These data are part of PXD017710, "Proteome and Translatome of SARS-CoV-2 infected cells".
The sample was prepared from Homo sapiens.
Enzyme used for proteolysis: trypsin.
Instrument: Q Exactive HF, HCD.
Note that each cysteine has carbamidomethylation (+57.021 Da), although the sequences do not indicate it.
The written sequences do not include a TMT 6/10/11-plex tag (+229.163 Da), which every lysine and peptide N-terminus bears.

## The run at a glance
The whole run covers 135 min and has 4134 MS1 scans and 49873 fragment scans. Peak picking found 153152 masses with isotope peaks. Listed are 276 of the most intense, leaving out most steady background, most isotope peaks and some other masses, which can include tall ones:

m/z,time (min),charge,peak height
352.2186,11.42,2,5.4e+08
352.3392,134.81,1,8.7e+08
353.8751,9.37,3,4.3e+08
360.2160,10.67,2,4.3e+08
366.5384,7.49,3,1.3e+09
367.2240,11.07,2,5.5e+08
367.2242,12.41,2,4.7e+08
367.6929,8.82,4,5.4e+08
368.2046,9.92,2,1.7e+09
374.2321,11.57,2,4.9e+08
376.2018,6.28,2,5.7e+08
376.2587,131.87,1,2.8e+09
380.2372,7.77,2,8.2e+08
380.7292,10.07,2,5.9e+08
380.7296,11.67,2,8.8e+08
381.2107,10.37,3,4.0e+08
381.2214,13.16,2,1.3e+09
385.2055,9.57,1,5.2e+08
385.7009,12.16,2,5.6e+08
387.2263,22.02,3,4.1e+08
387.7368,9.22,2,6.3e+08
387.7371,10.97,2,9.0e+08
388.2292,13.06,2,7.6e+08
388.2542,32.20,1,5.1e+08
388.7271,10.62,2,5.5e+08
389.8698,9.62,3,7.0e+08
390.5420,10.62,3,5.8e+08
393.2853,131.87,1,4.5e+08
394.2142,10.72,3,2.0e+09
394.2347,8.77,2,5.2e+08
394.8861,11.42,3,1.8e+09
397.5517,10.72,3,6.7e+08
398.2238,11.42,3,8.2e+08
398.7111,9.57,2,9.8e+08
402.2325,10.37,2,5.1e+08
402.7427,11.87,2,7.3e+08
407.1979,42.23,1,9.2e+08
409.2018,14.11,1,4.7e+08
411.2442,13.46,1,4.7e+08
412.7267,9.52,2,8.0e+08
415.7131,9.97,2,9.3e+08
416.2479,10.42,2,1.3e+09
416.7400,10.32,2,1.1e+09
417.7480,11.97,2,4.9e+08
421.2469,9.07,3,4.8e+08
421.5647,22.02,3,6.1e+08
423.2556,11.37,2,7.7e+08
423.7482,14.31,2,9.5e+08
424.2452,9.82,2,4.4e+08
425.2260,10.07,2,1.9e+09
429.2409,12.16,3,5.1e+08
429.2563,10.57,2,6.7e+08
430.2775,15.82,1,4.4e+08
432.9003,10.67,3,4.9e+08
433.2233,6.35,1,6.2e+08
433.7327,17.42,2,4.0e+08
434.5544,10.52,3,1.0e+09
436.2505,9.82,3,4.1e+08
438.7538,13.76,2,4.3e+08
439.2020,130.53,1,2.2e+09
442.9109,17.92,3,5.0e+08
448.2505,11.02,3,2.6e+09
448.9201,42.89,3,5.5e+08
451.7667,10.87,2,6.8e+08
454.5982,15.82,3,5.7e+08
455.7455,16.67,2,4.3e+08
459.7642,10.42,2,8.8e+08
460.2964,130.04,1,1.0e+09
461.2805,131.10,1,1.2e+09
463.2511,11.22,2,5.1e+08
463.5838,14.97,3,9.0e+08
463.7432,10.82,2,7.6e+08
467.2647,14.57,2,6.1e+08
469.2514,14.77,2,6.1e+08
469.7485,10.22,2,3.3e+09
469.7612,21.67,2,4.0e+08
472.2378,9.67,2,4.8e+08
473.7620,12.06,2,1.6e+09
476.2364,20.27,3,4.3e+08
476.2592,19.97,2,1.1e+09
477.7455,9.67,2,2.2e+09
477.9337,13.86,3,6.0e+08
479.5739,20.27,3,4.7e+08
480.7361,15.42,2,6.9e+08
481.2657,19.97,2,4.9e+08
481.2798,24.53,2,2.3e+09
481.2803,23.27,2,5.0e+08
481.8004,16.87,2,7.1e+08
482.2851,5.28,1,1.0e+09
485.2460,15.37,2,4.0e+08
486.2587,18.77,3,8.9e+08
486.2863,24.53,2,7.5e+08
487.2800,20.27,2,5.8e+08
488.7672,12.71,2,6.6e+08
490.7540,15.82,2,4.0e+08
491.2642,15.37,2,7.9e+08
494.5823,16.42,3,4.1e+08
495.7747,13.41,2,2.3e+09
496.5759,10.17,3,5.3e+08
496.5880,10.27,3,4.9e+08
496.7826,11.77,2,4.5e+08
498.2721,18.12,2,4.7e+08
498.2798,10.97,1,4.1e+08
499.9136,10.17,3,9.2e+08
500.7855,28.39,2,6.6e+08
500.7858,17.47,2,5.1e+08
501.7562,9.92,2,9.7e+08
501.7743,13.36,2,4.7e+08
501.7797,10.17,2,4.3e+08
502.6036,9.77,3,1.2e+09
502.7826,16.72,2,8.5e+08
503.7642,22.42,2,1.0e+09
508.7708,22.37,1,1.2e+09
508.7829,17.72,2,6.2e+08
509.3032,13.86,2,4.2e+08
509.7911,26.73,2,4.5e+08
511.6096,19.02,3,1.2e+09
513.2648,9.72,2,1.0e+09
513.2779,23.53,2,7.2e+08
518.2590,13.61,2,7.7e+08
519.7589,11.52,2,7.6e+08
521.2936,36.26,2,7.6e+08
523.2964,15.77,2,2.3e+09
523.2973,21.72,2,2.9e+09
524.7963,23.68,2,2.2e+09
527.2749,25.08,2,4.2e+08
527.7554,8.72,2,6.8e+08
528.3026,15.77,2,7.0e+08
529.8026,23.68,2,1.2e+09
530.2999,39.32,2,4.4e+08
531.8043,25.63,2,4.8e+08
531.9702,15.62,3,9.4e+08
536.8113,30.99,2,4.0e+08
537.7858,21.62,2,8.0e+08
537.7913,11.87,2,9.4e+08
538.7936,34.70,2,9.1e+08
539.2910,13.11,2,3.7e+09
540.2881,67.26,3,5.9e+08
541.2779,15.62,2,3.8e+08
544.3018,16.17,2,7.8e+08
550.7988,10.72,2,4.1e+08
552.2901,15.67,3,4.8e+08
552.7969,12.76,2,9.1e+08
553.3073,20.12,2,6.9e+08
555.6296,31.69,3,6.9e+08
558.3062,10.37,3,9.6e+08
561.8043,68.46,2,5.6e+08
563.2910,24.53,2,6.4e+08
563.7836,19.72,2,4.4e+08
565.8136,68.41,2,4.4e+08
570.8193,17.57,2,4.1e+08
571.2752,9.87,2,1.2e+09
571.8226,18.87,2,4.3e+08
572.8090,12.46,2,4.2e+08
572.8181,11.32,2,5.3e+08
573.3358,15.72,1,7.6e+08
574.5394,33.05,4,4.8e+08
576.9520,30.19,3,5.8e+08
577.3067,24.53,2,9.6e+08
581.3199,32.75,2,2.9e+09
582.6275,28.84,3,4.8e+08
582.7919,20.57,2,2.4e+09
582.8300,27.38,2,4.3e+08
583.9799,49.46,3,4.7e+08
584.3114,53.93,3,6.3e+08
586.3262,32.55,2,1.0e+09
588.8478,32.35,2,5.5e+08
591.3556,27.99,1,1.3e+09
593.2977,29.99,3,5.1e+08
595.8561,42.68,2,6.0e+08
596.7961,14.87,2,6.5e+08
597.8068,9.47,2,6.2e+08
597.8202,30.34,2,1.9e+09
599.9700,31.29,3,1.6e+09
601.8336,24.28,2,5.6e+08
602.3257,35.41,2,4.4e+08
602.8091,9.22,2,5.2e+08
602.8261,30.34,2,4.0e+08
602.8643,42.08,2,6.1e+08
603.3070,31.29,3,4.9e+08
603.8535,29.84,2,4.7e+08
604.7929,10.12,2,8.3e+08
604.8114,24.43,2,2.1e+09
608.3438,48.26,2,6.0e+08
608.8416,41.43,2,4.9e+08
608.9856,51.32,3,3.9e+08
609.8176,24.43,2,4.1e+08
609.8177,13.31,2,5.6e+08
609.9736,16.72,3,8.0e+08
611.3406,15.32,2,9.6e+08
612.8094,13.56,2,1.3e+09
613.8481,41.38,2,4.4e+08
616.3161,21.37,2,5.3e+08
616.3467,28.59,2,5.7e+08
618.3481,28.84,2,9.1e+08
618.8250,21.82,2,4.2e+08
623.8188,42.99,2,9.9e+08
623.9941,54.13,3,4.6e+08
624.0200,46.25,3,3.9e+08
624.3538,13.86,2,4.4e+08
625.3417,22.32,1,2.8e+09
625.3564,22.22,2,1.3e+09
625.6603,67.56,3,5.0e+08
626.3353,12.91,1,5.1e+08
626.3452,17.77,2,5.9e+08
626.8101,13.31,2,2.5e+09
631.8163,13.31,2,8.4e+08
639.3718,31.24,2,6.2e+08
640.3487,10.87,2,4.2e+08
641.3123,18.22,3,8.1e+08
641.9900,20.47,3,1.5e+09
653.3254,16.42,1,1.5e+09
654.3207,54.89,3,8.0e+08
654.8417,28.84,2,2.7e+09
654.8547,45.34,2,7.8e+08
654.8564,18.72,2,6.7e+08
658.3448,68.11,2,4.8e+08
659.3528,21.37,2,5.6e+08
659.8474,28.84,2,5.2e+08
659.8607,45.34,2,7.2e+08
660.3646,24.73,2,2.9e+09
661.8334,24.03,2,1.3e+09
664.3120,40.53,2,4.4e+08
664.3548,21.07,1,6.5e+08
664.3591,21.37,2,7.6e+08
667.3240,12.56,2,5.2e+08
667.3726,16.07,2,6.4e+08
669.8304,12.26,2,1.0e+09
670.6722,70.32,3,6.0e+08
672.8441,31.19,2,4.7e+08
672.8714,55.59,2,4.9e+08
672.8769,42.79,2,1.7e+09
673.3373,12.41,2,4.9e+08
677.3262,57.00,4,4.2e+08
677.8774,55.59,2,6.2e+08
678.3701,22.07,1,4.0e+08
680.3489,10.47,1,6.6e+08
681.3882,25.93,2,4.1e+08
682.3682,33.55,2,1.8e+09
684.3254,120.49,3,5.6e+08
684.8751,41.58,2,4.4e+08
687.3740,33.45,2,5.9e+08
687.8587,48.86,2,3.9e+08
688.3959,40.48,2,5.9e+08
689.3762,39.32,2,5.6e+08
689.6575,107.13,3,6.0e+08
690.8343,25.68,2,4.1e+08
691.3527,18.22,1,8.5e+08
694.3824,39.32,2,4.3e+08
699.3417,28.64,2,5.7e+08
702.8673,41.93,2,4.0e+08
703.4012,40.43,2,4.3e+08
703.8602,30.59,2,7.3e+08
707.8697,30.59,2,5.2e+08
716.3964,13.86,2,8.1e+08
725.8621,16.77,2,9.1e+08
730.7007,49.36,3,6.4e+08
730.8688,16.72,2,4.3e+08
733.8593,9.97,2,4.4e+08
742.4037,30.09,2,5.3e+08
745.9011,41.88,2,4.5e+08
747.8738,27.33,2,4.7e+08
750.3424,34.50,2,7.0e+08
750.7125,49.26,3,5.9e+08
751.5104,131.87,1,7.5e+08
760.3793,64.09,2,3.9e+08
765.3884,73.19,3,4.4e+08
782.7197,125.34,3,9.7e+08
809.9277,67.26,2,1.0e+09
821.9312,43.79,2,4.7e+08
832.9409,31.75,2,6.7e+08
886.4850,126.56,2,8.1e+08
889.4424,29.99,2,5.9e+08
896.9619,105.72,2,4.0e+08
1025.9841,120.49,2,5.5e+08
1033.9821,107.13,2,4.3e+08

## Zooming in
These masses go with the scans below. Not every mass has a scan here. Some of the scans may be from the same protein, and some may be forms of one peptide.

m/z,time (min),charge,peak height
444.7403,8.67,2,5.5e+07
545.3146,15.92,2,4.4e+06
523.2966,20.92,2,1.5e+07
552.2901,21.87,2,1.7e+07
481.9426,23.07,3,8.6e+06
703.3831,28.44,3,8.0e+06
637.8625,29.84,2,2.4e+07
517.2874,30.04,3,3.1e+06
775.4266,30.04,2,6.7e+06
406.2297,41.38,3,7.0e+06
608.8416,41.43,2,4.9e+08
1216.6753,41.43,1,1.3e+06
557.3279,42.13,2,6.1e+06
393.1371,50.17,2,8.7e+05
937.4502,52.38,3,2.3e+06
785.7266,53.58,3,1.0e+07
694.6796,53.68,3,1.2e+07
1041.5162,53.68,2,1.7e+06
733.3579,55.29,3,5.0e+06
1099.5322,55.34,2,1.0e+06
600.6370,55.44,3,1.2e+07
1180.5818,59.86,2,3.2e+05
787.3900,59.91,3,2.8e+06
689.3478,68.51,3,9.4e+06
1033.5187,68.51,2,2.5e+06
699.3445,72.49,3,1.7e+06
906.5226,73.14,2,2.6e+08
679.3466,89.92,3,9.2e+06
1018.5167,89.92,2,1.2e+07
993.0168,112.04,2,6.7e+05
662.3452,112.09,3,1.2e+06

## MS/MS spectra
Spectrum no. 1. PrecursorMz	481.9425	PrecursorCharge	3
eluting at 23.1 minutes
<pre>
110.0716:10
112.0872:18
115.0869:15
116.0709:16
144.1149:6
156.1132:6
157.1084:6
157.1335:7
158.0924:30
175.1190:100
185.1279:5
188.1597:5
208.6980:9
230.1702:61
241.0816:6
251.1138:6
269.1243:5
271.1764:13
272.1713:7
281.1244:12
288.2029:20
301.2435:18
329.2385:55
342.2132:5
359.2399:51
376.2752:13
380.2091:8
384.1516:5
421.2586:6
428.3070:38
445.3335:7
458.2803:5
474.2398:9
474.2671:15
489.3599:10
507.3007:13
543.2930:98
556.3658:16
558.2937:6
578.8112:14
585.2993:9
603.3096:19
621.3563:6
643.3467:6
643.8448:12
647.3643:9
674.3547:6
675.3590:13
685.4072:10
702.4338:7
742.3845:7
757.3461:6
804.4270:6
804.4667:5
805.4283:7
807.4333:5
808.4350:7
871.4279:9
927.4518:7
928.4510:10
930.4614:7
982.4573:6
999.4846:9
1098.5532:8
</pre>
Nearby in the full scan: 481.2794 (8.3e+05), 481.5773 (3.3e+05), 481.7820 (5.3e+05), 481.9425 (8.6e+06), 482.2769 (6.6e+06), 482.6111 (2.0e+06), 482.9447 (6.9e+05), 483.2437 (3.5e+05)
Suggested sequence: VVQEREDALR (confidence 99%)
Protein: Large ribosomal subunit protein uL29m (MRPL47, Q9HD33)
Labelled peaks:
175.12 y1 +R
288.20 y2 +L
359.24 y3 +A
474.27 y4 +D
603.31 y5 +E
380.21 y6 2+ +R
558.29 y9 2+ +VQE
329.24 b1 +V
428.31 b2 +V
556.37 b3 +Q
685.41 b4 +E
421.26 b5 2+ +R
543.29 b7 2+ +ED
578.81 b8 2+ +A
157.11 y1-H2O
158.09 y1-NH3
271.18 y2-NH3
342.21 y3-NH3
585.30 y5-H2O
742.38 y6-NH3
871.43 y7-NH3
999.48 y8-NH3
1098.55 y9-NH3
301.24 a1
157.13 internal AL-CO
185.13 internal AL
112.09 imm(R-NH3)
230.17 intact tag

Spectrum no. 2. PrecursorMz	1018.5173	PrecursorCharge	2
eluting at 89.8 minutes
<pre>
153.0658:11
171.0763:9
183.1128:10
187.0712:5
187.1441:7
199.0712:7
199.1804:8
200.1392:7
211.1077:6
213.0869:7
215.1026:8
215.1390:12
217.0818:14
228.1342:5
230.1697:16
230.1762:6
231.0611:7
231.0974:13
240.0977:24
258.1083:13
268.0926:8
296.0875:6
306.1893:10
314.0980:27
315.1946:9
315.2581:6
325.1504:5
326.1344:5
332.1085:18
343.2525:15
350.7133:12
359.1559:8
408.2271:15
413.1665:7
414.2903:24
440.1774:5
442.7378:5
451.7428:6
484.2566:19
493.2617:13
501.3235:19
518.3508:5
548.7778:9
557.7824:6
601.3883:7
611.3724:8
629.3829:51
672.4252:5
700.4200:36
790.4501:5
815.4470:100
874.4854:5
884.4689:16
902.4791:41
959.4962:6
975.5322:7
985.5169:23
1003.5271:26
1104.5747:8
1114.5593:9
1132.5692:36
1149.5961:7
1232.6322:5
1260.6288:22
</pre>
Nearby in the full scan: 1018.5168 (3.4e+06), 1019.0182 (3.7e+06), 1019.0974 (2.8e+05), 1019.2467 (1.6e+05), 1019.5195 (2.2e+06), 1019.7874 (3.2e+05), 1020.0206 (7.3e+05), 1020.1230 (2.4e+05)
Suggested sequence: LASQADSTEQVDDTILT (confidence 99%)
Protein: Stalled ribosome sensor GCN1 (GCN1, Q92616)
Labelled peaks:
343.25 b1 +L
414.29 b2 +A
501.32 b3 +S
629.38 b4 +Q
700.42 b5 +A
815.45 b6 +D
902.48 b7 +S
1003.53 b8 +T
1132.57 b9 +E
1260.63 b10 +Q
215.14 y2-H2O
611.37 b4-H2O
884.47 b7-H2O
985.52 b8-H2O
1114.56 b9-H2O
315.26 a1
601.39 a4
672.43 a5
874.49 a7
975.53 a8
1104.57 a9
1232.63 a10
187.07 internal AD
199.07 internal DT-H2O
200.14 internal QV-CO
213.09 internal TE-H2O
215.10 internal VD
217.08 internal DT
228.13 internal QV
231.06 internal DD
231.10 internal TE
240.10 internal EQ-H2O
258.11 internal EQ
314.10 internal DDT-H2O
332.11 internal DDT
359.16 internal TEQ
230.17 intact tag

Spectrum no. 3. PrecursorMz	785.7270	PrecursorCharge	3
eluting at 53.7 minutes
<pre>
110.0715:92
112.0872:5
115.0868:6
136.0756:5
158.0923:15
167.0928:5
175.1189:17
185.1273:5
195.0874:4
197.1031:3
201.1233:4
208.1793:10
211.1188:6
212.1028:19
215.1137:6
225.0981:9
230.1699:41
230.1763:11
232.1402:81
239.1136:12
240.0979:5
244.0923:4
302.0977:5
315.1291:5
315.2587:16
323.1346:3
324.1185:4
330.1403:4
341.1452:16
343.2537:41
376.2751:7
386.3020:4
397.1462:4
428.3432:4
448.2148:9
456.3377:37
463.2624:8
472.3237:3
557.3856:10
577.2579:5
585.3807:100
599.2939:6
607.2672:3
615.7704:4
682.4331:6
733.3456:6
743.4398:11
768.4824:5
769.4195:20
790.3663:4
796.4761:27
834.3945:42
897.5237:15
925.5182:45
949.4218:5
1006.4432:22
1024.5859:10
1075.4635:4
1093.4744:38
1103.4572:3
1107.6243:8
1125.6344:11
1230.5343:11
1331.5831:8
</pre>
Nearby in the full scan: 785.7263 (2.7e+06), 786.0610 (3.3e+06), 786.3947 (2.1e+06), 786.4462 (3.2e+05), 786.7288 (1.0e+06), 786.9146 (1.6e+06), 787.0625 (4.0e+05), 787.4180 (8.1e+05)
Suggested sequence: IIEPNEVTHSGDTGVETDGR (confidence 99%)
Protein: Isoform 3 of Xaa-Pro aminopeptidase 1 (XPNPEP1, Q9NQW7-3)
Labelled peaks:
175.12 y1 +R
232.14 y2 +G
448.21 y4 +TD
577.26 y5 +E
733.35 y7 +GV
834.39 y8 +T
949.42 y9 +D
1006.44 y10 +G
1093.47 y11 +S
1230.53 y12 +H
615.77 y12 2+
1331.58 y13 +T
343.25 b1 +I
456.34 b2 +I
585.38 b3 +E
682.43 b4 +P
796.48 b5 +N
925.52 b6 +E
1024.59 b7 +V
1125.63 b8 +T
158.09 y1-NH3
215.11 y2-NH3
330.14 y3-NH3
1075.46 y11-H2O
1107.62 b8-H2O
315.26 a1
428.34 a2
557.39 a3
768.48 a5
897.52 a6
197.10 internal HS-CO
201.12 internal VT
211.12 internal TH-CO
212.10 internal PN
225.10 internal HS
239.11 internal TH
244.09 internal NE
323.13 internal EPN-H2O
341.15 internal EPN
397.15 internal HSGD
110.07 imm(H)
112.09 imm(R-NH3)
230.17 intact tag

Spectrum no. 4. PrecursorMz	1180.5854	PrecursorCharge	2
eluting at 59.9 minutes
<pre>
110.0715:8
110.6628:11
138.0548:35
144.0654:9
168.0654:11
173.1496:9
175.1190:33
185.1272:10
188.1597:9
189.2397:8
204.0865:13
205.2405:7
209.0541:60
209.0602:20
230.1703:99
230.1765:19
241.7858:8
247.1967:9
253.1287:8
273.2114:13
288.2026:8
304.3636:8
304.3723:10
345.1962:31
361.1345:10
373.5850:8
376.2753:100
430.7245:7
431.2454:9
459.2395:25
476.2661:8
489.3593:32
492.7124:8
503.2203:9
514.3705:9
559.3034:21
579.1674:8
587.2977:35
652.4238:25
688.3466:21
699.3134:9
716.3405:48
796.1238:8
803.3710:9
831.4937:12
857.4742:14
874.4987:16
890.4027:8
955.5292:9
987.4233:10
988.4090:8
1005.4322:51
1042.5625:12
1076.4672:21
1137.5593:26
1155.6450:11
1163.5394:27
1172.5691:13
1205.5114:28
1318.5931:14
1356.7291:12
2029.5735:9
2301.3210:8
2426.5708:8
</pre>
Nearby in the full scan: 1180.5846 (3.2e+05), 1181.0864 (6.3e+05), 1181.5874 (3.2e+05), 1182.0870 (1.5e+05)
Suggested sequence: DNQESSDAELSSSEYIK (confidence 99%)
Protein: Chromosome alignment-maintaining phosphoprotein 1 (CHAMP1, Q96JM3)
Labelled peaks:
376.28 y1 +K
489.36 y2 +I
652.42 y3 +Y
955.53 y6 +SSE
1042.56 y7 +S
1155.65 y8 +L
345.20 b1 +D
459.24 b2 +N
587.30 b3 +Q
716.34 b4 +E
803.37 b5 +S
890.40 b6 +S
1005.43 b7 +D
1076.47 b8 +A
1205.51 b9 +E
1318.59 b10 +L
699.31 b4-NH3
987.42 b7-H2O
988.41 b7-NH3
431.25 a2
559.30 a3
688.35 a4
361.13 internal SSDA
230.17 intact tag

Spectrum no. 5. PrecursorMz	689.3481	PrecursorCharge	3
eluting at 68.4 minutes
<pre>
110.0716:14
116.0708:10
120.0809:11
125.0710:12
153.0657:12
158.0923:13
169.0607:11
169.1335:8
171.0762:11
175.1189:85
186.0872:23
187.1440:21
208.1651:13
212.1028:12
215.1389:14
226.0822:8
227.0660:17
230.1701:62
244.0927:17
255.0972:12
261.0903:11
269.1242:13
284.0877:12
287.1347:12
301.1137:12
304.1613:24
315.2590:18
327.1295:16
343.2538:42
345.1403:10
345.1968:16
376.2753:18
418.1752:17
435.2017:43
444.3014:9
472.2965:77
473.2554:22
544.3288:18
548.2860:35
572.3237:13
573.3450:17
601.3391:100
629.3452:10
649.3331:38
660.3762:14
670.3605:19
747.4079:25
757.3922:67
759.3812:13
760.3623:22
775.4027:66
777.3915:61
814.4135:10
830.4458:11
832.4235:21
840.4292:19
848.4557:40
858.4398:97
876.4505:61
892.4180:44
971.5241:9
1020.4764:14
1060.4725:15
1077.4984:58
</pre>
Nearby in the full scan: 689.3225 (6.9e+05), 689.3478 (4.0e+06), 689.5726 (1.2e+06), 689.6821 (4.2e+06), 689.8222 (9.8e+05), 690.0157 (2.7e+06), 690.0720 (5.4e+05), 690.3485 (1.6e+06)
Suggested sequence: LEESSTIGQDQTLMER (confidence 99%)
Protein: SRSF protein kinase 1 (SRPK1, Q96SB4)
Labelled peaks:
175.12 y1 +R
304.16 y2 +E
435.20 y3 +M
548.29 y4 +L
649.33 y5 +T
777.39 y6 +Q
892.42 y7 +D
1020.48 y8 +Q
1077.50 y9 +G
343.25 b1 +L
472.30 b2 +E
601.34 b3 +E
775.40 b5 +SS
876.45 b6 +T
158.09 y1-NH3
287.13 y2-NH3
418.18 y3-NH3
759.38 y6-H2O
760.36 y6-NH3
1060.47 y9-NH3
670.36 b4-H2O
757.39 b5-H2O
858.44 b6-H2O
971.52 b7-H2O
315.26 a1
444.30 a2
573.35 a3
747.41 a5
848.46 a6
186.09 internal GQ
187.14 internal TI-CO
215.14 internal TI
244.09 internal QD
261.09 internal ME
301.11 internal GQD
327.13 internal DQT-H2O
345.14 internal DQT
230.17 intact tag

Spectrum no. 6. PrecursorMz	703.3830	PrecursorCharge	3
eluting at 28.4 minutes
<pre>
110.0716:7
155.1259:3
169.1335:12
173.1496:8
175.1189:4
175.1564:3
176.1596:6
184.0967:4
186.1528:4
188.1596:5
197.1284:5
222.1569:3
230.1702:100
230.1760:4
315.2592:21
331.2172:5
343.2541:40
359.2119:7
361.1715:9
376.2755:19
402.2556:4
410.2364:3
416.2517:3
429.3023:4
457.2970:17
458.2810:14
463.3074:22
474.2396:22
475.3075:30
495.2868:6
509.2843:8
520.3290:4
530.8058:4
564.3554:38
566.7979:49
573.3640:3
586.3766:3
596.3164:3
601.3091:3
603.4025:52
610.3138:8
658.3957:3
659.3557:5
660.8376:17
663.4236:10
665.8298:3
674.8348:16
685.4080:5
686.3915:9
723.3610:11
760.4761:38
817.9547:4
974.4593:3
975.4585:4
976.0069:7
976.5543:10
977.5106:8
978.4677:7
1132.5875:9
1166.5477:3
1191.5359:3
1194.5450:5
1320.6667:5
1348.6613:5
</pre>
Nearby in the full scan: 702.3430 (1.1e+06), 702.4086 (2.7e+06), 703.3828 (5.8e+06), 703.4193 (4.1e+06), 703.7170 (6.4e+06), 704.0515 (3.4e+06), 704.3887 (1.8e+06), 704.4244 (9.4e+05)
Suggested sequence: EDKGEDSEPVTSK (confidence 99%)
Protein: Protein enabled homolog (ENAH, Q8N8S7)
Labelled peaks:
376.28 y1 +K
463.31 y2 +S
564.36 y3 +T
663.42 y4 +V
760.48 y5 +P
976.55 y7 +SE
817.95 y11 2+
359.21 b1 +E
474.24 b2 +D
416.25 b3 2+ +K
509.28 b5 2+ +GE
1132.59 b6 +D
566.80 b6 2+
610.31 b7 2+ +S
1348.66 b8 +E
674.83 b8 2+
723.36 b9 2+ +P
601.31 b7-H2O 2+
665.83 b8-H2O 2+
331.22 a1
1320.67 a8
659.36 internal DKGE
230.17 intact tag

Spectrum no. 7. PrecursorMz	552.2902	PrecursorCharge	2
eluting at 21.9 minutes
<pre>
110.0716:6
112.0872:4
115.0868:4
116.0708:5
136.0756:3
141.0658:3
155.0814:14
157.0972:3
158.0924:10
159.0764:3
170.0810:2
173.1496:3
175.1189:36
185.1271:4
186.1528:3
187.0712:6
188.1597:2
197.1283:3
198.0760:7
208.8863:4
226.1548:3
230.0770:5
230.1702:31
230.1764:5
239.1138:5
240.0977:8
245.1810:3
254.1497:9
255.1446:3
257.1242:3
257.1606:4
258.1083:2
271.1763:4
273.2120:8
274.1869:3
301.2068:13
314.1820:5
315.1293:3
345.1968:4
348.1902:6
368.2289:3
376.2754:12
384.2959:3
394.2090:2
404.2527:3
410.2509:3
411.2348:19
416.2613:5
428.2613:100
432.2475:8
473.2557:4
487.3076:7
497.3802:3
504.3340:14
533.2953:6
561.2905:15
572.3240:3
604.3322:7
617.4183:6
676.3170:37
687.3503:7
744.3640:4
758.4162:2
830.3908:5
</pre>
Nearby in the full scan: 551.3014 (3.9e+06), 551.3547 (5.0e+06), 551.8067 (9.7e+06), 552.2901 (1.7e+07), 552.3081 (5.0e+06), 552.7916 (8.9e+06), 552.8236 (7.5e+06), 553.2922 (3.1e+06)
Suggested sequence: AMEDPGVR (confidence 99%)
Protein: Stalled ribosome sensor GCN1 (GCN1, Q92616)
Labelled peaks:
175.12 y1 +R
274.19 y2 +V
428.26 y4 +PG
301.21 b1 +A
432.25 b2 +M
561.29 b3 +E
676.32 b4 +D
830.39 b6 +PG
158.09 y1-NH3
257.16 y2-NH3
314.18 y3-NH3
410.25 y4-H2O
411.23 y4-NH3
273.21 a1
404.25 a2
533.30 a3
155.08 internal PG
157.10 internal GV
254.15 internal PGV
112.09 imm(R-NH3)
230.17 intact tag

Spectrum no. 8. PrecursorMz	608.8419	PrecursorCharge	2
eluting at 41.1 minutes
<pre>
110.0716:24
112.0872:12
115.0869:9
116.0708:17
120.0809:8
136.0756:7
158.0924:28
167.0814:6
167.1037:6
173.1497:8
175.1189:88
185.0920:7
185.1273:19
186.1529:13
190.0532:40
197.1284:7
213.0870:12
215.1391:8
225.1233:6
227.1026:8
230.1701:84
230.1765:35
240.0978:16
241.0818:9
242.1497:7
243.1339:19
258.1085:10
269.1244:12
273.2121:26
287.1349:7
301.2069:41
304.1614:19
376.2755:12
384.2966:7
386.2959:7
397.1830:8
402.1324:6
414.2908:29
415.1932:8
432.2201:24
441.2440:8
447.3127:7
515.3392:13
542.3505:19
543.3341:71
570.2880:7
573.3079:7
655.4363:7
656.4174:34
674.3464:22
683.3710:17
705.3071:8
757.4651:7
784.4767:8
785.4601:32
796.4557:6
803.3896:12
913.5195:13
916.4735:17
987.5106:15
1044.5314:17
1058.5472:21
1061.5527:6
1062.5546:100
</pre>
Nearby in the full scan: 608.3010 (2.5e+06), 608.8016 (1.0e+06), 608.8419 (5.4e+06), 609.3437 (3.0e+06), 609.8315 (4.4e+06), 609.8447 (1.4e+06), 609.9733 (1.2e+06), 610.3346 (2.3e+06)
Suggested sequence: ALELEQER (confidence 99%)
Protein: Moesin (MSN, P26038)
Labelled peaks:
175.12 y1 +R
304.16 y2 +E
432.22 y3 +Q
674.35 y5 +LE
803.39 y6 +E
916.47 y7 +L
301.21 b1 +A
414.29 b2 +L
543.33 b3 +E
656.42 b4 +L
785.46 b5 +E
913.52 b6 +Q
158.09 y1-NH3
287.13 y2-NH3
415.19 y3-NH3
273.21 a1
386.30 a2
515.34 a3
757.47 a5
215.14 internal LE-CO
225.12 internal LE-H2O
240.10 internal EQ-H2O
243.13 internal LE
258.11 internal EQ
112.09 imm(R-NH3)
230.17 intact tag

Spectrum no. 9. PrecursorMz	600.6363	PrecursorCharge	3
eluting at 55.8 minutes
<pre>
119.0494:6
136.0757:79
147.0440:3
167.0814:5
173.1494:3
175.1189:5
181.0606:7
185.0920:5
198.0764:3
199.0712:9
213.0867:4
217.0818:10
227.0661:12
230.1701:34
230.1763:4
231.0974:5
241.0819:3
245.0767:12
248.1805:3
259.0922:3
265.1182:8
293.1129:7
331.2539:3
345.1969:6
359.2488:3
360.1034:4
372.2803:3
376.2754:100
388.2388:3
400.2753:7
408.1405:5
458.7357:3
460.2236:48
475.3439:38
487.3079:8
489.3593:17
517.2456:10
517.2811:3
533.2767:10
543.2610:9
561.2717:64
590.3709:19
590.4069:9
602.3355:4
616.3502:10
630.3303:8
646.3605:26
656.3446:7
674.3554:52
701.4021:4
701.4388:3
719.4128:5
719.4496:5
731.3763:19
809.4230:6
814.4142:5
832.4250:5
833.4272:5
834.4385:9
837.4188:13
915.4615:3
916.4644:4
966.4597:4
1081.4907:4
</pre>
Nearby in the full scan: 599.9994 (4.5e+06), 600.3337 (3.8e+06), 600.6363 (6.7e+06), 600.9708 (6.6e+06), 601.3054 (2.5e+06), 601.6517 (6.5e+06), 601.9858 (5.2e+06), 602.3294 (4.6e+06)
Suggested sequence: DDTIYEDEDVK (confidence 99%)
Protein: Cytochrome b-c1 complex subunit 7 (UQCRB, P14927)
Labelled peaks:
376.28 y1 +K
475.34 y2 +V
590.37 y3 +D
719.41 y4 +E
834.44 y5 +D
345.20 b1 +D
460.22 b2 +D
561.27 b3 +T
674.36 b4 +I
837.42 b5 +Y
966.46 b6 +E
1081.49 b7 +D
359.25 y1-NH3
701.40 y4-H2O
543.26 b3-H2O
656.34 b4-H2O
533.28 a3
646.36 a4
809.42 a5
199.07 internal DT-H2O
217.08 internal DT
227.07 internal ED-H2O
245.08 internal ED
265.12 internal YE-CO
293.11 internal YE
360.10 internal DED
408.14 internal YED
136.08 imm(Y)
230.17 intact tag

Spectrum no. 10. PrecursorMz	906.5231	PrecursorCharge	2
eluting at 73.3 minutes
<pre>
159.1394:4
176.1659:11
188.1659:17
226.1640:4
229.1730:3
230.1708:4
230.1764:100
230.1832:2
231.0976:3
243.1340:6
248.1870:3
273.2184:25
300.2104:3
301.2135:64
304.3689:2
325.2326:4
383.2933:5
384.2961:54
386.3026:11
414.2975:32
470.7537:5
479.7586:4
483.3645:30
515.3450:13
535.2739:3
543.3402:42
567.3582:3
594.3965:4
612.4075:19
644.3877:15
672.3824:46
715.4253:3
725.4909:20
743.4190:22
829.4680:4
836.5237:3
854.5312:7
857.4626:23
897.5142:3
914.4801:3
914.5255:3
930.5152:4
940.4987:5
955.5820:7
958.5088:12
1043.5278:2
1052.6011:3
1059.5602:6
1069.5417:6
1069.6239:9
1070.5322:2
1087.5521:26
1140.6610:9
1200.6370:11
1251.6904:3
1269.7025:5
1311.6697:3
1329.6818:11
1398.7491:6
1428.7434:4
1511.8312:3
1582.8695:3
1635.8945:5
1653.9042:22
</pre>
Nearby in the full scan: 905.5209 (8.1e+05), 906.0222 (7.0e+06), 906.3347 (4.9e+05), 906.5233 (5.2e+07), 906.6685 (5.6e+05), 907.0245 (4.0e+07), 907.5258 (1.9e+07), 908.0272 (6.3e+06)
Suggested sequence: no peptide assigned

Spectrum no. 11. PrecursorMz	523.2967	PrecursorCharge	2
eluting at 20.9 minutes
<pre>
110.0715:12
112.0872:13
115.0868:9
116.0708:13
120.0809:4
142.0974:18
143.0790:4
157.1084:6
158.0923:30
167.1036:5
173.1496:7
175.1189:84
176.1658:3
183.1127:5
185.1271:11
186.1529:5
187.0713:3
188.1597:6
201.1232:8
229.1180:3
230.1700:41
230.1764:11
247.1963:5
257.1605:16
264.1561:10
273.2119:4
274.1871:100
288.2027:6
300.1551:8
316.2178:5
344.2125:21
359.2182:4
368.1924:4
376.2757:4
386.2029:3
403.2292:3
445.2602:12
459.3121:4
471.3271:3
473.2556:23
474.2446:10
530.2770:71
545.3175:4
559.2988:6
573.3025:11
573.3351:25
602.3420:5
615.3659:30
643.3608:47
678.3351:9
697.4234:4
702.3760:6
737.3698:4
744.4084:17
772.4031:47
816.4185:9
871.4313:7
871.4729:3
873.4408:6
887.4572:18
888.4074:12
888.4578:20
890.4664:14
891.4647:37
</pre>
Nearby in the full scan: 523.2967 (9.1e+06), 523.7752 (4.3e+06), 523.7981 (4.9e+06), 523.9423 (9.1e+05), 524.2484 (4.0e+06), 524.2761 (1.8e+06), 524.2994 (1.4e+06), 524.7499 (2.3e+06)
Suggested sequence: NEGIEVR (confidence 99%)
Protein: NAD kinase 2, mitochondrial (NADK2, Q4G0N4)
Labelled peaks:
175.12 y1 +R
274.19 y2 +V
403.23 y3 +E
573.34 y5 +GI
702.38 y6 +E
344.21 b1 +N
473.26 b2 +E
530.28 b3 +G
643.36 b4 +I
772.40 b5 +E
871.47 b6 +V
157.11 y1-H2O
158.09 y1-NH3
257.16 y2-NH3
386.20 y3-NH3
316.22 a1
445.26 a2
615.37 a4
744.41 a5
187.07 internal EG
201.12 internal EV-CO
229.12 internal EV
300.16 internal EGI
112.09 imm(R-NH3)
230.17 intact tag

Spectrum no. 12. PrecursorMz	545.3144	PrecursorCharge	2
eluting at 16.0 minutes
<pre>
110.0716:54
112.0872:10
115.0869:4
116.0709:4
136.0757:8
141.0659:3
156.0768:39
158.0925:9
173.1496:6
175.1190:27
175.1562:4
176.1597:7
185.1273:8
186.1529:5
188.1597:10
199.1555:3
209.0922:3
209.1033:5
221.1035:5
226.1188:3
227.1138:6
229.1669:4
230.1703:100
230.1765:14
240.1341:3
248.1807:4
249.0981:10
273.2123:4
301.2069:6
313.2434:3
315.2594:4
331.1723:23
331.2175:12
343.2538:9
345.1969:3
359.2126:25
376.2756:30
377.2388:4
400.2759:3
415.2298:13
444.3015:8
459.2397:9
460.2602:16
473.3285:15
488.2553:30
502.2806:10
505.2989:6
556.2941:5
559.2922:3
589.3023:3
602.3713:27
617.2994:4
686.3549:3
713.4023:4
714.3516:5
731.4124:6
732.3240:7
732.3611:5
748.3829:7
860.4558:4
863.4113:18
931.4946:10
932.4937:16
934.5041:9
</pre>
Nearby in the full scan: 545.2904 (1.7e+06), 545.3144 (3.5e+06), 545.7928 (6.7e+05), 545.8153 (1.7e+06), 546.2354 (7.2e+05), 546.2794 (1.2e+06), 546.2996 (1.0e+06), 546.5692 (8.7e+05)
Suggested sequence: EETAVRR (confidence 55%) / another sequence or form (confidence 45%)
Protein: P protein (OCA2, Q04671), if the peptide is right
Labelled peaks:
175.12 y1 +R
331.22 y2 +R
602.37 y5 +TAV
731.41 y6 +E
359.21 b1 +E
488.26 b2 +E
589.30 b3 +T
158.09 y1-NH3
713.40 y6-H2O
460.26 a2
112.09 imm(R-NH3)
230.17 intact tag

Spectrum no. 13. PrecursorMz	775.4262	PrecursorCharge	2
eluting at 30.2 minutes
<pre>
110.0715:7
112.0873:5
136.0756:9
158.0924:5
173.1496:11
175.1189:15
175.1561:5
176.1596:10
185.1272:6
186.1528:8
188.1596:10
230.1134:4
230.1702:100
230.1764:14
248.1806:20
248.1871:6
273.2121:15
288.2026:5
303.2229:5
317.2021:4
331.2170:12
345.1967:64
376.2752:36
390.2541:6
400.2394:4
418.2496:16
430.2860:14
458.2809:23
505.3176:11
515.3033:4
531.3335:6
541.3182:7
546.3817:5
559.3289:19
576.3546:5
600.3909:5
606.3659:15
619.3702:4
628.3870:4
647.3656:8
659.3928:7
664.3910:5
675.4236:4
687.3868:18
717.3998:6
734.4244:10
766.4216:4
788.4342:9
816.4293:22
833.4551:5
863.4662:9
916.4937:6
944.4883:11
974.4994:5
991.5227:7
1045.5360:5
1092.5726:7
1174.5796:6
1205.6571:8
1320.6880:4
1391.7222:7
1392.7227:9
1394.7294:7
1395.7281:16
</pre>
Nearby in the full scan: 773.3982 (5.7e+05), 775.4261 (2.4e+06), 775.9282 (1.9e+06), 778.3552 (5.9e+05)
Suggested sequence: DLTQEQTEK (confidence 99%)
Protein: FAS-associated factor 2 (FAF2, Q96CS3)
Labelled peaks:
376.28 y1 +K
505.32 y2 +E
606.37 y3 +T
734.42 y4 +Q
863.47 y5 +E
991.52 y6 +Q
1092.57 y7 +T
1205.66 y8 +L
345.20 b1 +D
458.28 b2 +L
559.33 b3 +T
687.39 b4 +Q
816.43 b5 +E
944.49 b6 +Q
1045.54 b7 +T
1174.58 b8 +E
717.40 y4-NH3
974.50 y6-NH3
541.32 b3-H2O
317.20 a1
430.29 a2
531.33 a3
659.39 a4
788.43 a5
916.49 a6
766.42 precursor-H2O 2+
230.11 internal TQ
230.17 intact tag

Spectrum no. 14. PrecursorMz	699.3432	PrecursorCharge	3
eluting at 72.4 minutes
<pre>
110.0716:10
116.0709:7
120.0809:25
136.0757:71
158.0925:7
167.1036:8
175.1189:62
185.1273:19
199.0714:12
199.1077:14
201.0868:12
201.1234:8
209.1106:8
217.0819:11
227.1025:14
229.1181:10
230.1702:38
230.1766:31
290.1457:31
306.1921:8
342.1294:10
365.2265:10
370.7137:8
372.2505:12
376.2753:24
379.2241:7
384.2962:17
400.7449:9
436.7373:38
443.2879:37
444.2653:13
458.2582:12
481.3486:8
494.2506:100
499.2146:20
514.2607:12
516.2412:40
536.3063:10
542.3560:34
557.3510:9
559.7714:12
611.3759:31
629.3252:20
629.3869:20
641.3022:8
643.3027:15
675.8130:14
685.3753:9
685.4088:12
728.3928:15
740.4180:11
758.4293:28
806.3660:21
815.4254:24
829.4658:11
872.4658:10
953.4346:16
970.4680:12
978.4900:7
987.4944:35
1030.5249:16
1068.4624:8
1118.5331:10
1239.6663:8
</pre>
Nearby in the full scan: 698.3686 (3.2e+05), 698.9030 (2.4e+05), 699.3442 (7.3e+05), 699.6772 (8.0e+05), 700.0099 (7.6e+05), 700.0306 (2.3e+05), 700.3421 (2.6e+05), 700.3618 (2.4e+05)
Suggested sequence: RLEEDDMYSVLPEDR (confidence 99%)
Protein: ATP-binding cassette sub-family C member 4 (ABCC4, O15439)
Labelled peaks:
175.12 y1 +R
290.15 y2 +D
516.24 y4 +PE
629.33 y5 +L
728.39 y6 +V
815.43 y7 +S
978.49 y8 +Y
379.22 b4 2+
872.47 b5 +D
436.74 b5 2+
987.49 b6 +D
494.25 b6 2+
1118.53 b7 +M
559.77 b7 2+
641.30 b8 2+ +Y
158.09 y1-NH3
499.21 y4-NH3
481.35 b2-H2O
611.38 b3-NH3
306.19 b3-NH3 2+
740.42 b4-NH3
370.71 b4-NH3 2+
970.47 b6-NH3
675.81 b9-H2O 2+
199.11 internal PE-CO
227.10 internal PE
342.13 internal PED
136.08 imm(Y)
230.17 intact tag

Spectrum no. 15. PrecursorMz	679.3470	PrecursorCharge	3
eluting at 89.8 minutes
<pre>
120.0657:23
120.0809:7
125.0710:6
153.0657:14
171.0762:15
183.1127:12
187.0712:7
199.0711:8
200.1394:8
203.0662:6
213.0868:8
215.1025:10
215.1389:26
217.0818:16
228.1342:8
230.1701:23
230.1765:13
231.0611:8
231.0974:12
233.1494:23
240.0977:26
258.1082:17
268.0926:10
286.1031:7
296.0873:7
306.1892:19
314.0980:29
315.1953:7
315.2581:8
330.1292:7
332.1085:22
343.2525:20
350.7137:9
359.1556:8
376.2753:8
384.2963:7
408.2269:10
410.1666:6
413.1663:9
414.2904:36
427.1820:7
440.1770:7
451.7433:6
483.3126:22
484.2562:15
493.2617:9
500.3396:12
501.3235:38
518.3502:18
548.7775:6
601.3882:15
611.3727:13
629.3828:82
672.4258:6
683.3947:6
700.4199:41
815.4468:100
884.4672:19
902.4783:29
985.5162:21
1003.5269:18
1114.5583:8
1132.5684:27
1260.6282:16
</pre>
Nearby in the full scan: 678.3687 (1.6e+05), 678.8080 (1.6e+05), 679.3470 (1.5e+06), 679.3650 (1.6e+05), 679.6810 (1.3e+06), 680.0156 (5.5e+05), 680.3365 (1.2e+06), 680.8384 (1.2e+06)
The same neutral mass as scan 2, in a different charge state and at about the same time. The peaks in common include that scan's b3, b4, b5, b6, b7, b8, b9 and b10.
Suggested sequence: LASQADSTEQVDDTILT (confidence 99%)
Protein: Stalled ribosome sensor GCN1 (GCN1, Q92616)
Labelled peaks:
120.07 y1 +T
233.15 y2 +L
343.25 b1 +L
414.29 b2 +A
501.32 b3 +S
629.38 b4 +Q
700.42 b5 +A
815.45 b6 +D
902.48 b7 +S
1003.53 b8 +T
1132.57 b9 +E
1260.63 b10 +Q
215.14 y2-H2O
483.31 b3-H2O
611.37 b4-H2O
683.39 b5-NH3
884.47 b7-H2O
985.52 b8-H2O
1114.56 b9-H2O
315.26 a1
601.39 a4
672.43 a5
187.07 internal AD
199.07 internal DT-H2O
200.14 internal QV-CO
203.07 internal DS
213.09 internal TE-H2O
215.10 internal VD
217.08 internal DT
228.13 internal QV
231.06 internal DD
231.10 internal TE
240.10 internal EQ-H2O
258.11 internal EQ
314.10 internal DDT-H2O
330.13 internal VDD
332.11 internal DDT
359.16 internal TEQ
230.17 intact tag

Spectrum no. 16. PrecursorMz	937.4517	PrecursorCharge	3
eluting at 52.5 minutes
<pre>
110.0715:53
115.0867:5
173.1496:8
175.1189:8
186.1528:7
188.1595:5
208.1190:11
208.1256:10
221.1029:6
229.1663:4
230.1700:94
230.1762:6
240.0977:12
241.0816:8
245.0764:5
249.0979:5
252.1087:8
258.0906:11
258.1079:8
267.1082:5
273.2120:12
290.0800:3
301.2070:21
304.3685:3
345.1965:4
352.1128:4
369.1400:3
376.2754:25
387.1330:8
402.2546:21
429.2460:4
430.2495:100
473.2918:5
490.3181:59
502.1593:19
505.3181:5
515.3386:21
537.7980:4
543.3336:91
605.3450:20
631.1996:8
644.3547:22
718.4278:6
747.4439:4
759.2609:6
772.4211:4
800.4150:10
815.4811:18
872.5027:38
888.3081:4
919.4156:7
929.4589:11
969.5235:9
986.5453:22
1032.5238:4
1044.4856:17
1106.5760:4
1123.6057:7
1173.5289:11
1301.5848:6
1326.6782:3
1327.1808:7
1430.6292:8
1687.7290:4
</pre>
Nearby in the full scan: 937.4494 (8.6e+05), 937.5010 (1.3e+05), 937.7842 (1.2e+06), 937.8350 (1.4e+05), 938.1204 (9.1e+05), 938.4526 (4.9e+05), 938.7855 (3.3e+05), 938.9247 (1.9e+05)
Suggested sequence: AEIPCEDEQEQEHNGPLDNK (confidence 99%)
Protein: SRSF protein kinase 1 (SRPK1, Q96SB4)
Labelled peaks:
376.28 y1 +K
490.32 y2 +N
605.35 y3 +D
718.43 y4 +L
815.48 y5 +P
872.50 y6 +G
986.55 y7 +N
1123.61 y8 +H
301.21 b1 +A
430.25 b2 +E
543.33 b3 +I
800.42 b5 +PC
929.46 b6 +E
1044.49 b7 +D
1173.53 b8 +E
1301.58 b9 +Q
1430.63 b10 +E
1687.73 b12 +QE
473.29 y2-NH3
969.52 y7-NH3
1106.58 y8-NH3
273.21 a1
402.25 a2
515.34 a3
772.42 a5
240.10 internal EQ-H2O
245.08 internal ED
249.10 internal EH-H2O
252.11 internal HN
258.09 internal PC
258.11 internal EQ
267.11 internal EH
290.08 internal CE
387.13 internal PCE
502.16 internal PCED
631.20 internal PCEDE
759.26 internal PCEDEQ
110.07 imm(H)
230.17 intact tag

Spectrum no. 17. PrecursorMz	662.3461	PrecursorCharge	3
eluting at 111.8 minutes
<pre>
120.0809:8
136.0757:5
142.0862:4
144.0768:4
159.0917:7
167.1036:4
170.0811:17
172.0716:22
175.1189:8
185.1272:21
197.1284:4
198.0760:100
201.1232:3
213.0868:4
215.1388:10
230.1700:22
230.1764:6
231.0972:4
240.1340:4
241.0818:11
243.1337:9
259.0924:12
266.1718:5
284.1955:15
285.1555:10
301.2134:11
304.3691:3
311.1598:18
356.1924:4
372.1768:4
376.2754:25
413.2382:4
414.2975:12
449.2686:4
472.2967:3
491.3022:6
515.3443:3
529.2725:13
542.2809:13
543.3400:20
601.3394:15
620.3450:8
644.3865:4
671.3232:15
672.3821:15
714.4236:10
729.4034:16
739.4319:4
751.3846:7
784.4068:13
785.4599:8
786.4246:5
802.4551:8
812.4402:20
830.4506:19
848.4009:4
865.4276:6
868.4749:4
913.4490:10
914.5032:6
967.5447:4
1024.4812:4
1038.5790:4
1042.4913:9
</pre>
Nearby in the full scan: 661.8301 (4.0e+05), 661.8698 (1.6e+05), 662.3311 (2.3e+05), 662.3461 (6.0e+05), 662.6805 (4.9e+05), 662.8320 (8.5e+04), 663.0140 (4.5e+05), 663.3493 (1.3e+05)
Suggested sequence: ELELAELDQWPQER (confidence 90%)
Protein: Piezo-type mechanosensitive ion channel component 1 (PIEZO1, Q92508)
Labelled peaks:
175.12 y1 +R
529.27 y4 +PQE
472.30 b2 +EL
601.34 b3 +E
714.42 b4 +L
785.46 b5 +A
914.50 b6 +E
159.09 imm(W)
230.17 intact tag

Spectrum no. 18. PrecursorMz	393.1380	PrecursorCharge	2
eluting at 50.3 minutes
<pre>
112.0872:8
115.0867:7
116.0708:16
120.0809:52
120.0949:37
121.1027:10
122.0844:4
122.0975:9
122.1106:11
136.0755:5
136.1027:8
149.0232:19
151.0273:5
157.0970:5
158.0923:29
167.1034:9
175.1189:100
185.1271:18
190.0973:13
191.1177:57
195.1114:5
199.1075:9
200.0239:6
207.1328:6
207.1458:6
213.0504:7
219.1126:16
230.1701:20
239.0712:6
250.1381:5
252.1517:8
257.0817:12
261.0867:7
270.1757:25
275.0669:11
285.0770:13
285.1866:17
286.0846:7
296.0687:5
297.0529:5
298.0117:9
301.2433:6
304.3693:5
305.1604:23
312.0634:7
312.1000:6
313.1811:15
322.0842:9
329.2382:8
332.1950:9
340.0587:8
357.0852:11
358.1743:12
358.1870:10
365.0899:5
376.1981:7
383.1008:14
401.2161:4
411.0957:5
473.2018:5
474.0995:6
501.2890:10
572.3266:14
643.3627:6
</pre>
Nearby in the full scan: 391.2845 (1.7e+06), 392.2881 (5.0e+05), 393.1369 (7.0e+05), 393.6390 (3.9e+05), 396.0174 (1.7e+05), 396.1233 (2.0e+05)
Suggested sequence: no peptide assigned

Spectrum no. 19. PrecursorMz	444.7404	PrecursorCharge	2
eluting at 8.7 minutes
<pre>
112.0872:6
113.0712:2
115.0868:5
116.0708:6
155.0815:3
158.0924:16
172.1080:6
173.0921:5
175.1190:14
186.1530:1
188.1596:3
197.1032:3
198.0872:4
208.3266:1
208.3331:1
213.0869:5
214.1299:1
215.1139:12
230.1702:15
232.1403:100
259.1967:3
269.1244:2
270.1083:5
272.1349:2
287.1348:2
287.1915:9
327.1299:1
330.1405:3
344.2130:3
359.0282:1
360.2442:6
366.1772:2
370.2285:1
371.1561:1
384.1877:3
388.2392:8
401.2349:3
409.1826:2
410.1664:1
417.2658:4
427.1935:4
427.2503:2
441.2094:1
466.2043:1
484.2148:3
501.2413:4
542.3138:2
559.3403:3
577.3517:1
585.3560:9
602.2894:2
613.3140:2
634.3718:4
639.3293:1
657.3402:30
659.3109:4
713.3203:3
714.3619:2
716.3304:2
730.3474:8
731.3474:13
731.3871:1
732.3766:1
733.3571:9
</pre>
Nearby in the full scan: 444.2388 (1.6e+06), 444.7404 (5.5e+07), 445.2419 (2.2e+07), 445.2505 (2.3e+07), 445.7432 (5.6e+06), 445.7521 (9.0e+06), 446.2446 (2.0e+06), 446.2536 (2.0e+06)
Suggested sequence: GTGPDGR (confidence 98%)
Protein: Dihydrolipoyllysine-residue acetyltransferase component of pyruvate dehydrogenase complex, mitochondrial (DLAT, P10515)
Labelled peaks:
175.12 y1 +R
232.14 y2 +G
501.24 y5 +GPD
602.29 y6 +T
287.19 b1 +G
388.24 b2 +T
542.31 b4 +GP
657.34 b5 +D
714.36 b6 +G
158.09 y1-NH3
214.13 y2-H2O
215.11 y2-NH3
330.14 y3-NH3
427.19 y4-NH3
484.21 y5-NH3
370.23 b2-H2O
427.25 b3-H2O
639.33 b5-H2O
259.20 a1
360.24 a2
417.27 a3
155.08 internal GP
213.09 internal PD
270.11 internal GPD
327.13 internal GPDG
371.16 internal TGPD
112.09 imm(R-NH3)
230.17 intact tag

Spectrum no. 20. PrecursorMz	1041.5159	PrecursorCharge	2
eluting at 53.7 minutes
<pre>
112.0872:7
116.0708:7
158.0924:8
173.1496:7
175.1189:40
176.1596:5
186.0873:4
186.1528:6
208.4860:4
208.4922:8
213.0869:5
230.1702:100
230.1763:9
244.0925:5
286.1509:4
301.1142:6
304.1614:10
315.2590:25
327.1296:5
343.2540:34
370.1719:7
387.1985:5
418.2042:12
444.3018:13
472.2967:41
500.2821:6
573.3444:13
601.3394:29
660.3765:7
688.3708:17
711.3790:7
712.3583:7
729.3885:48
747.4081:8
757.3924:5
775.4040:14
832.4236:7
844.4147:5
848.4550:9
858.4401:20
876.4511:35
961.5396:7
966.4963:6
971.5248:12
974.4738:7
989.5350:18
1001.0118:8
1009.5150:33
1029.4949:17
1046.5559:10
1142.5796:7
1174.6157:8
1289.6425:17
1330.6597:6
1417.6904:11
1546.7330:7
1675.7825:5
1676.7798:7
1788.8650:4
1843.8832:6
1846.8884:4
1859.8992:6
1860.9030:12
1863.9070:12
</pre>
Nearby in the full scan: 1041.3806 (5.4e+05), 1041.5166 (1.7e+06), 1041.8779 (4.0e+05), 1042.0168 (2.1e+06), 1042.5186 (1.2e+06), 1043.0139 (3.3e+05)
Relative to scan 5, the neutral mass is about 15.99 Da heavier. Recurring here: that scan's b1, b2, b3, b5, b6, y1 and y2.
Suggested sequence: LEESSTIGQDQTLM(ox)ER (confidence 99%)
Protein: SRSF protein kinase 1 (SRPK1, Q96SB4)
Labelled peaks:
175.12 y1 +R
304.16 y2 +E
343.25 b1 +L
472.30 b2 +E
601.34 b3 +E
688.37 b4 +S
775.40 b5 +S
876.45 b6 +T
989.54 b7 +I
1046.56 b8 +G
1174.62 b9 +Q
1289.64 b10 +D
1417.69 b11 +Q
158.09 y1-NH3
286.15 y2-H2O
387.20 y3-CH4SO
500.28 y4-CH4SO
729.39 y6-CH4SO
844.41 y7-CH4SO
1029.49 y9-CH4SO
1142.58 y10-CH4SO
1330.66 y12-CH4SO
1546.73 y14-CH4SO
1675.78 y15-CH4SO
757.39 b5-H2O
858.44 b6-H2O
971.52 b7-H2O
315.26 a1
444.30 a2
573.34 a3
660.38 a4
747.41 a5
848.46 a6
961.54 a7
1009.52 precursor-CH4SO 2+
186.09 internal GQ
244.09 internal QD
301.11 internal GQD
112.09 imm(R-NH3)
230.17 intact tag
1676.78 y15-CH4SO iso1

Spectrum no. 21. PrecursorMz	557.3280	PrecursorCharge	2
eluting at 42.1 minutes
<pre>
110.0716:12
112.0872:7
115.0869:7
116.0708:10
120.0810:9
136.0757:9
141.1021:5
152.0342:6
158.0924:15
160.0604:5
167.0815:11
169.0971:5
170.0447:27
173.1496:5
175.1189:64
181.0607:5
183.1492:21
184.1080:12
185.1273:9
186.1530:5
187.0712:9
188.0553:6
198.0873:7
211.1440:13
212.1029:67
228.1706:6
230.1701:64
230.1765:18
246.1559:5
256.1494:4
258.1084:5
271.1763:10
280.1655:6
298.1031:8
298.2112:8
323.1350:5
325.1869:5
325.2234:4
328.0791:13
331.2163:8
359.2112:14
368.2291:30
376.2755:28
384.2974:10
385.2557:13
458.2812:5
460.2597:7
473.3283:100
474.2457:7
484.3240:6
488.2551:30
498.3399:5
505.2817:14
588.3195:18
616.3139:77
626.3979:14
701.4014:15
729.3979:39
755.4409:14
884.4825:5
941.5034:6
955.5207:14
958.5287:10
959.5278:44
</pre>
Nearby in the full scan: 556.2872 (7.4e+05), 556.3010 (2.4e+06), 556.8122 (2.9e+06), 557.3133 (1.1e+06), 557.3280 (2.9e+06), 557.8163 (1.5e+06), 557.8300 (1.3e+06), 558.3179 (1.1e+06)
Suggested sequence: EEQLPLR (confidence 98%)
Protein: SH2 domain-containing protein 4A (SH2D4A, Q9H788)
Labelled peaks:
175.12 y1 +R
385.26 y3 +PL
498.34 y4 +L
626.40 y5 +Q
755.44 y6 +E
359.21 b1 +E
488.26 b2 +E
616.31 b3 +Q
729.40 b4 +L
158.09 y1-NH3
271.18 y2-NH3
368.23 y3-NH3
331.22 a1
460.26 a2
588.32 a3
701.40 a4
112.09 imm(R-NH3)
230.17 intact tag

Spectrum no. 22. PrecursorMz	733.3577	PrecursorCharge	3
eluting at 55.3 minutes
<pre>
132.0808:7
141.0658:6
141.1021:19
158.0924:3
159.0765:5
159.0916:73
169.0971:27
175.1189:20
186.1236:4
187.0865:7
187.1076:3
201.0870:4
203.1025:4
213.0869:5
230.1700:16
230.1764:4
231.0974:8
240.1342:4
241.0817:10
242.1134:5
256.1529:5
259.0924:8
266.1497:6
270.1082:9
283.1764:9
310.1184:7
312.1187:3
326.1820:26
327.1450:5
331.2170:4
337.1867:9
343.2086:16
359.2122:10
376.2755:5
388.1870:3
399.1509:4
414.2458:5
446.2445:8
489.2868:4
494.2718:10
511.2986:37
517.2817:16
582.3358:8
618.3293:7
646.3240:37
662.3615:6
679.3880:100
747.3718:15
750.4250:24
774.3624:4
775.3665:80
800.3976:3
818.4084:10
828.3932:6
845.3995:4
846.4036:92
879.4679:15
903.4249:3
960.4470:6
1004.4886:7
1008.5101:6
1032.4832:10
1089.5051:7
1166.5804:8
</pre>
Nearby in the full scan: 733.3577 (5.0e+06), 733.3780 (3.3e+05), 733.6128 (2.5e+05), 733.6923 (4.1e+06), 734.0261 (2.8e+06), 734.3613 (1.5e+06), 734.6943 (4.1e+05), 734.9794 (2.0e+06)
Suggested sequence: ESAEEAWGTEEAPAPAPAR (confidence 99%)
Protein: Biogenesis of lysosome-related organelles complex 1 subunit 3 (BLOC1S3, Q6QNY0)
Labelled peaks:
175.12 y1 +R
343.21 y3 +PA
414.25 y4 +A
511.30 y5 +P
256.15 y5 2+
582.34 y6 +A
679.39 y7 +P
750.43 y8 +A
879.47 y9 +E
1008.51 y10 +E
1166.58 y12 +GT
359.21 b1 +E
446.24 b2 +S
517.28 b3 +A
646.32 b4 +E
775.37 b5 +E
846.40 b6 +A
1032.48 b7 +W
1089.51 b8 +G
158.09 y1-NH3
326.18 y3-NH3
494.27 y5-NH3
662.36 y7-NH3
828.39 b6-H2O
331.22 a1
489.29 a3
618.33 a4
747.37 a5
818.41 a6
1004.49 a7
141.07 internal SA-H2O
141.10 internal AP-CO
159.08 internal SA
169.10 internal AP
201.09 internal AE
203.10 internal TE-CO
213.09 internal TE-H2O
231.10 internal TE
240.13 internal APA
241.08 internal EE-H2O
259.09 internal EE
266.15 internal PAP
337.19 internal APAP
159.09 imm(W)
230.17 intact tag

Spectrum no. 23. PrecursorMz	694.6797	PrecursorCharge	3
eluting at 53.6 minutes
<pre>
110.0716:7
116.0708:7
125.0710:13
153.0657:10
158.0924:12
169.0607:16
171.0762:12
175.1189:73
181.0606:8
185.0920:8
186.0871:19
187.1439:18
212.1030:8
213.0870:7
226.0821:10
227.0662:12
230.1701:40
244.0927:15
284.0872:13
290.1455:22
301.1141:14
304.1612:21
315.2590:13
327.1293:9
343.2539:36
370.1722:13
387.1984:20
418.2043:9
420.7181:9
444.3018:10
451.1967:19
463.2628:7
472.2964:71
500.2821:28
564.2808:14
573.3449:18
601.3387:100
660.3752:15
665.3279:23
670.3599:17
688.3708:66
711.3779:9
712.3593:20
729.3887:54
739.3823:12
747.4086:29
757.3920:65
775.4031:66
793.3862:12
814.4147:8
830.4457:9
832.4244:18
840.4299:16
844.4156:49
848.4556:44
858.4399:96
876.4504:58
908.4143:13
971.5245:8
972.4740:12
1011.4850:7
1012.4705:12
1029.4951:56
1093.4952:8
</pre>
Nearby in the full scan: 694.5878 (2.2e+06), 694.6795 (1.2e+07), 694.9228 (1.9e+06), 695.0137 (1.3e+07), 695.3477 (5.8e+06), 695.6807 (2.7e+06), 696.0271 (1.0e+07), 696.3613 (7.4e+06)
The same neutral mass as scan 20, at another charge and at about the same time. The peaks in common include scan 20's b1, b2, b3, b4, b5, b6, y1 and y2.
Suggested sequence: LEESSTIGQDQTLM(ox)ER (confidence 99%)
Protein: SRSF protein kinase 1 (SRPK1, Q96SB4)
Labelled peaks:
175.12 y1 +R
304.16 y2 +E
451.20 y3 +M(ox)
564.28 y4 +L
665.33 y5 +T
793.39 y6 +Q
908.41 y7 +D
1093.50 y9 +GQ
343.25 b1 +L
472.30 b2 +E
601.34 b3 +E
688.37 b4 +S
775.40 b5 +S
876.45 b6 +T
158.09 y1-NH3
387.20 y3-CH4SO
500.28 y4-CH4SO
729.39 y6-CH4SO
844.42 y7-CH4SO
972.47 y8-CH4SO
1029.50 y9-CH4SO
670.36 b4-H2O
757.39 b5-H2O
858.44 b6-H2O
971.52 b7-H2O
315.26 a1
444.30 a2
573.34 a3
660.38 a4
747.41 a5
848.46 a6
186.09 internal GQ
244.09 internal QD
301.11 internal GQD
230.17 intact tag

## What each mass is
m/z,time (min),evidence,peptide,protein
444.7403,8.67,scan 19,GTGPDGR,DLAT
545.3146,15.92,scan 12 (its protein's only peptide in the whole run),EETAVRR (uncertain),"OCA2, if the peptide is right (rests on one peptide)"
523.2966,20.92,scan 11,NEGIEVR,NADK2
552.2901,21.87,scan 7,AMEDPGVR,GCN1
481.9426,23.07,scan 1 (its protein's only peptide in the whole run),VVQEREDALR,MRPL47 (rests on one peptide)
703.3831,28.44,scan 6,EDKGEDSEPVTSK,ENAH
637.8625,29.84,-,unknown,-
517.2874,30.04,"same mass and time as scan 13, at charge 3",DLTQEQTEK,FAF2
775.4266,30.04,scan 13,DLTQEQTEK,FAF2
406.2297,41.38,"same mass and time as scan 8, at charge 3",ALELEQER,MSN
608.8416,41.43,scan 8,ALELEQER,MSN
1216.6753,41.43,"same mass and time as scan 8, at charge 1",ALELEQER,MSN
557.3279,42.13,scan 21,EEQLPLR,SH2D4A
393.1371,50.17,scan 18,unknown,-
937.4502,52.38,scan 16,AEIPCEDEQEQEHNGPLDNK,SRPK1
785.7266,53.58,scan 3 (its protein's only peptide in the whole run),IIEPNEVTHSGDTGVETDGR,XPNPEP1 (rests on one peptide)
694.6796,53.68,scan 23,LEESSTIGQDQTLM(ox)ER,SRPK1
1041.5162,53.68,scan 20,LEESSTIGQDQTLM(ox)ER,SRPK1
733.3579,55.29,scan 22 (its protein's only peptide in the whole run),ESAEEAWGTEEAPAPAPAR,BLOC1S3 (rests on one peptide)
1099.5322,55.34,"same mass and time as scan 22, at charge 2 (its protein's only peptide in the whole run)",ESAEEAWGTEEAPAPAPAR,BLOC1S3 (rests on one peptide)
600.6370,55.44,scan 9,DDTIYEDEDVK,UQCRB
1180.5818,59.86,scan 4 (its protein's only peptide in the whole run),DNQESSDAELSSSEYIK,CHAMP1 (rests on one peptide)
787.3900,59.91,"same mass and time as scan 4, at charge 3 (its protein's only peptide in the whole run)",DNQESSDAELSSSEYIK,CHAMP1 (rests on one peptide)
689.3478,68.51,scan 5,LEESSTIGQDQTLMER,SRPK1
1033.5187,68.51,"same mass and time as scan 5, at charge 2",LEESSTIGQDQTLMER,SRPK1
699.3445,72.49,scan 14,RLEEDDMYSVLPEDR,ABCC4
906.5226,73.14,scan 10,unknown,-
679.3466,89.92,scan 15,LASQADSTEQVDDTILT,GCN1
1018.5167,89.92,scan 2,LASQADSTEQVDDTILT,GCN1
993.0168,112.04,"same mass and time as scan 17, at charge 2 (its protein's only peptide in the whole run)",ELELAELDQWPQER,PIEZO1 (rests on one peptide)
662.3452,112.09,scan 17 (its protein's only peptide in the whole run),ELELAELDQWPQER,PIEZO1 (rests on one peptide)

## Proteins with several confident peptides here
- Scans 2, 7 and 15: 2 peptides of Stalled ribosome sensor GCN1 (GCN1, Q92616). These scans cover residues 2394-2401 and 2655-2671 of its 2671 residues.
- Scans 5, 16, 20 and 23: 2 peptides of SRSF protein kinase 1 (SRPK1, Q96SB4). These scans cover residues 330-345 and 451-470 of its 655 residues.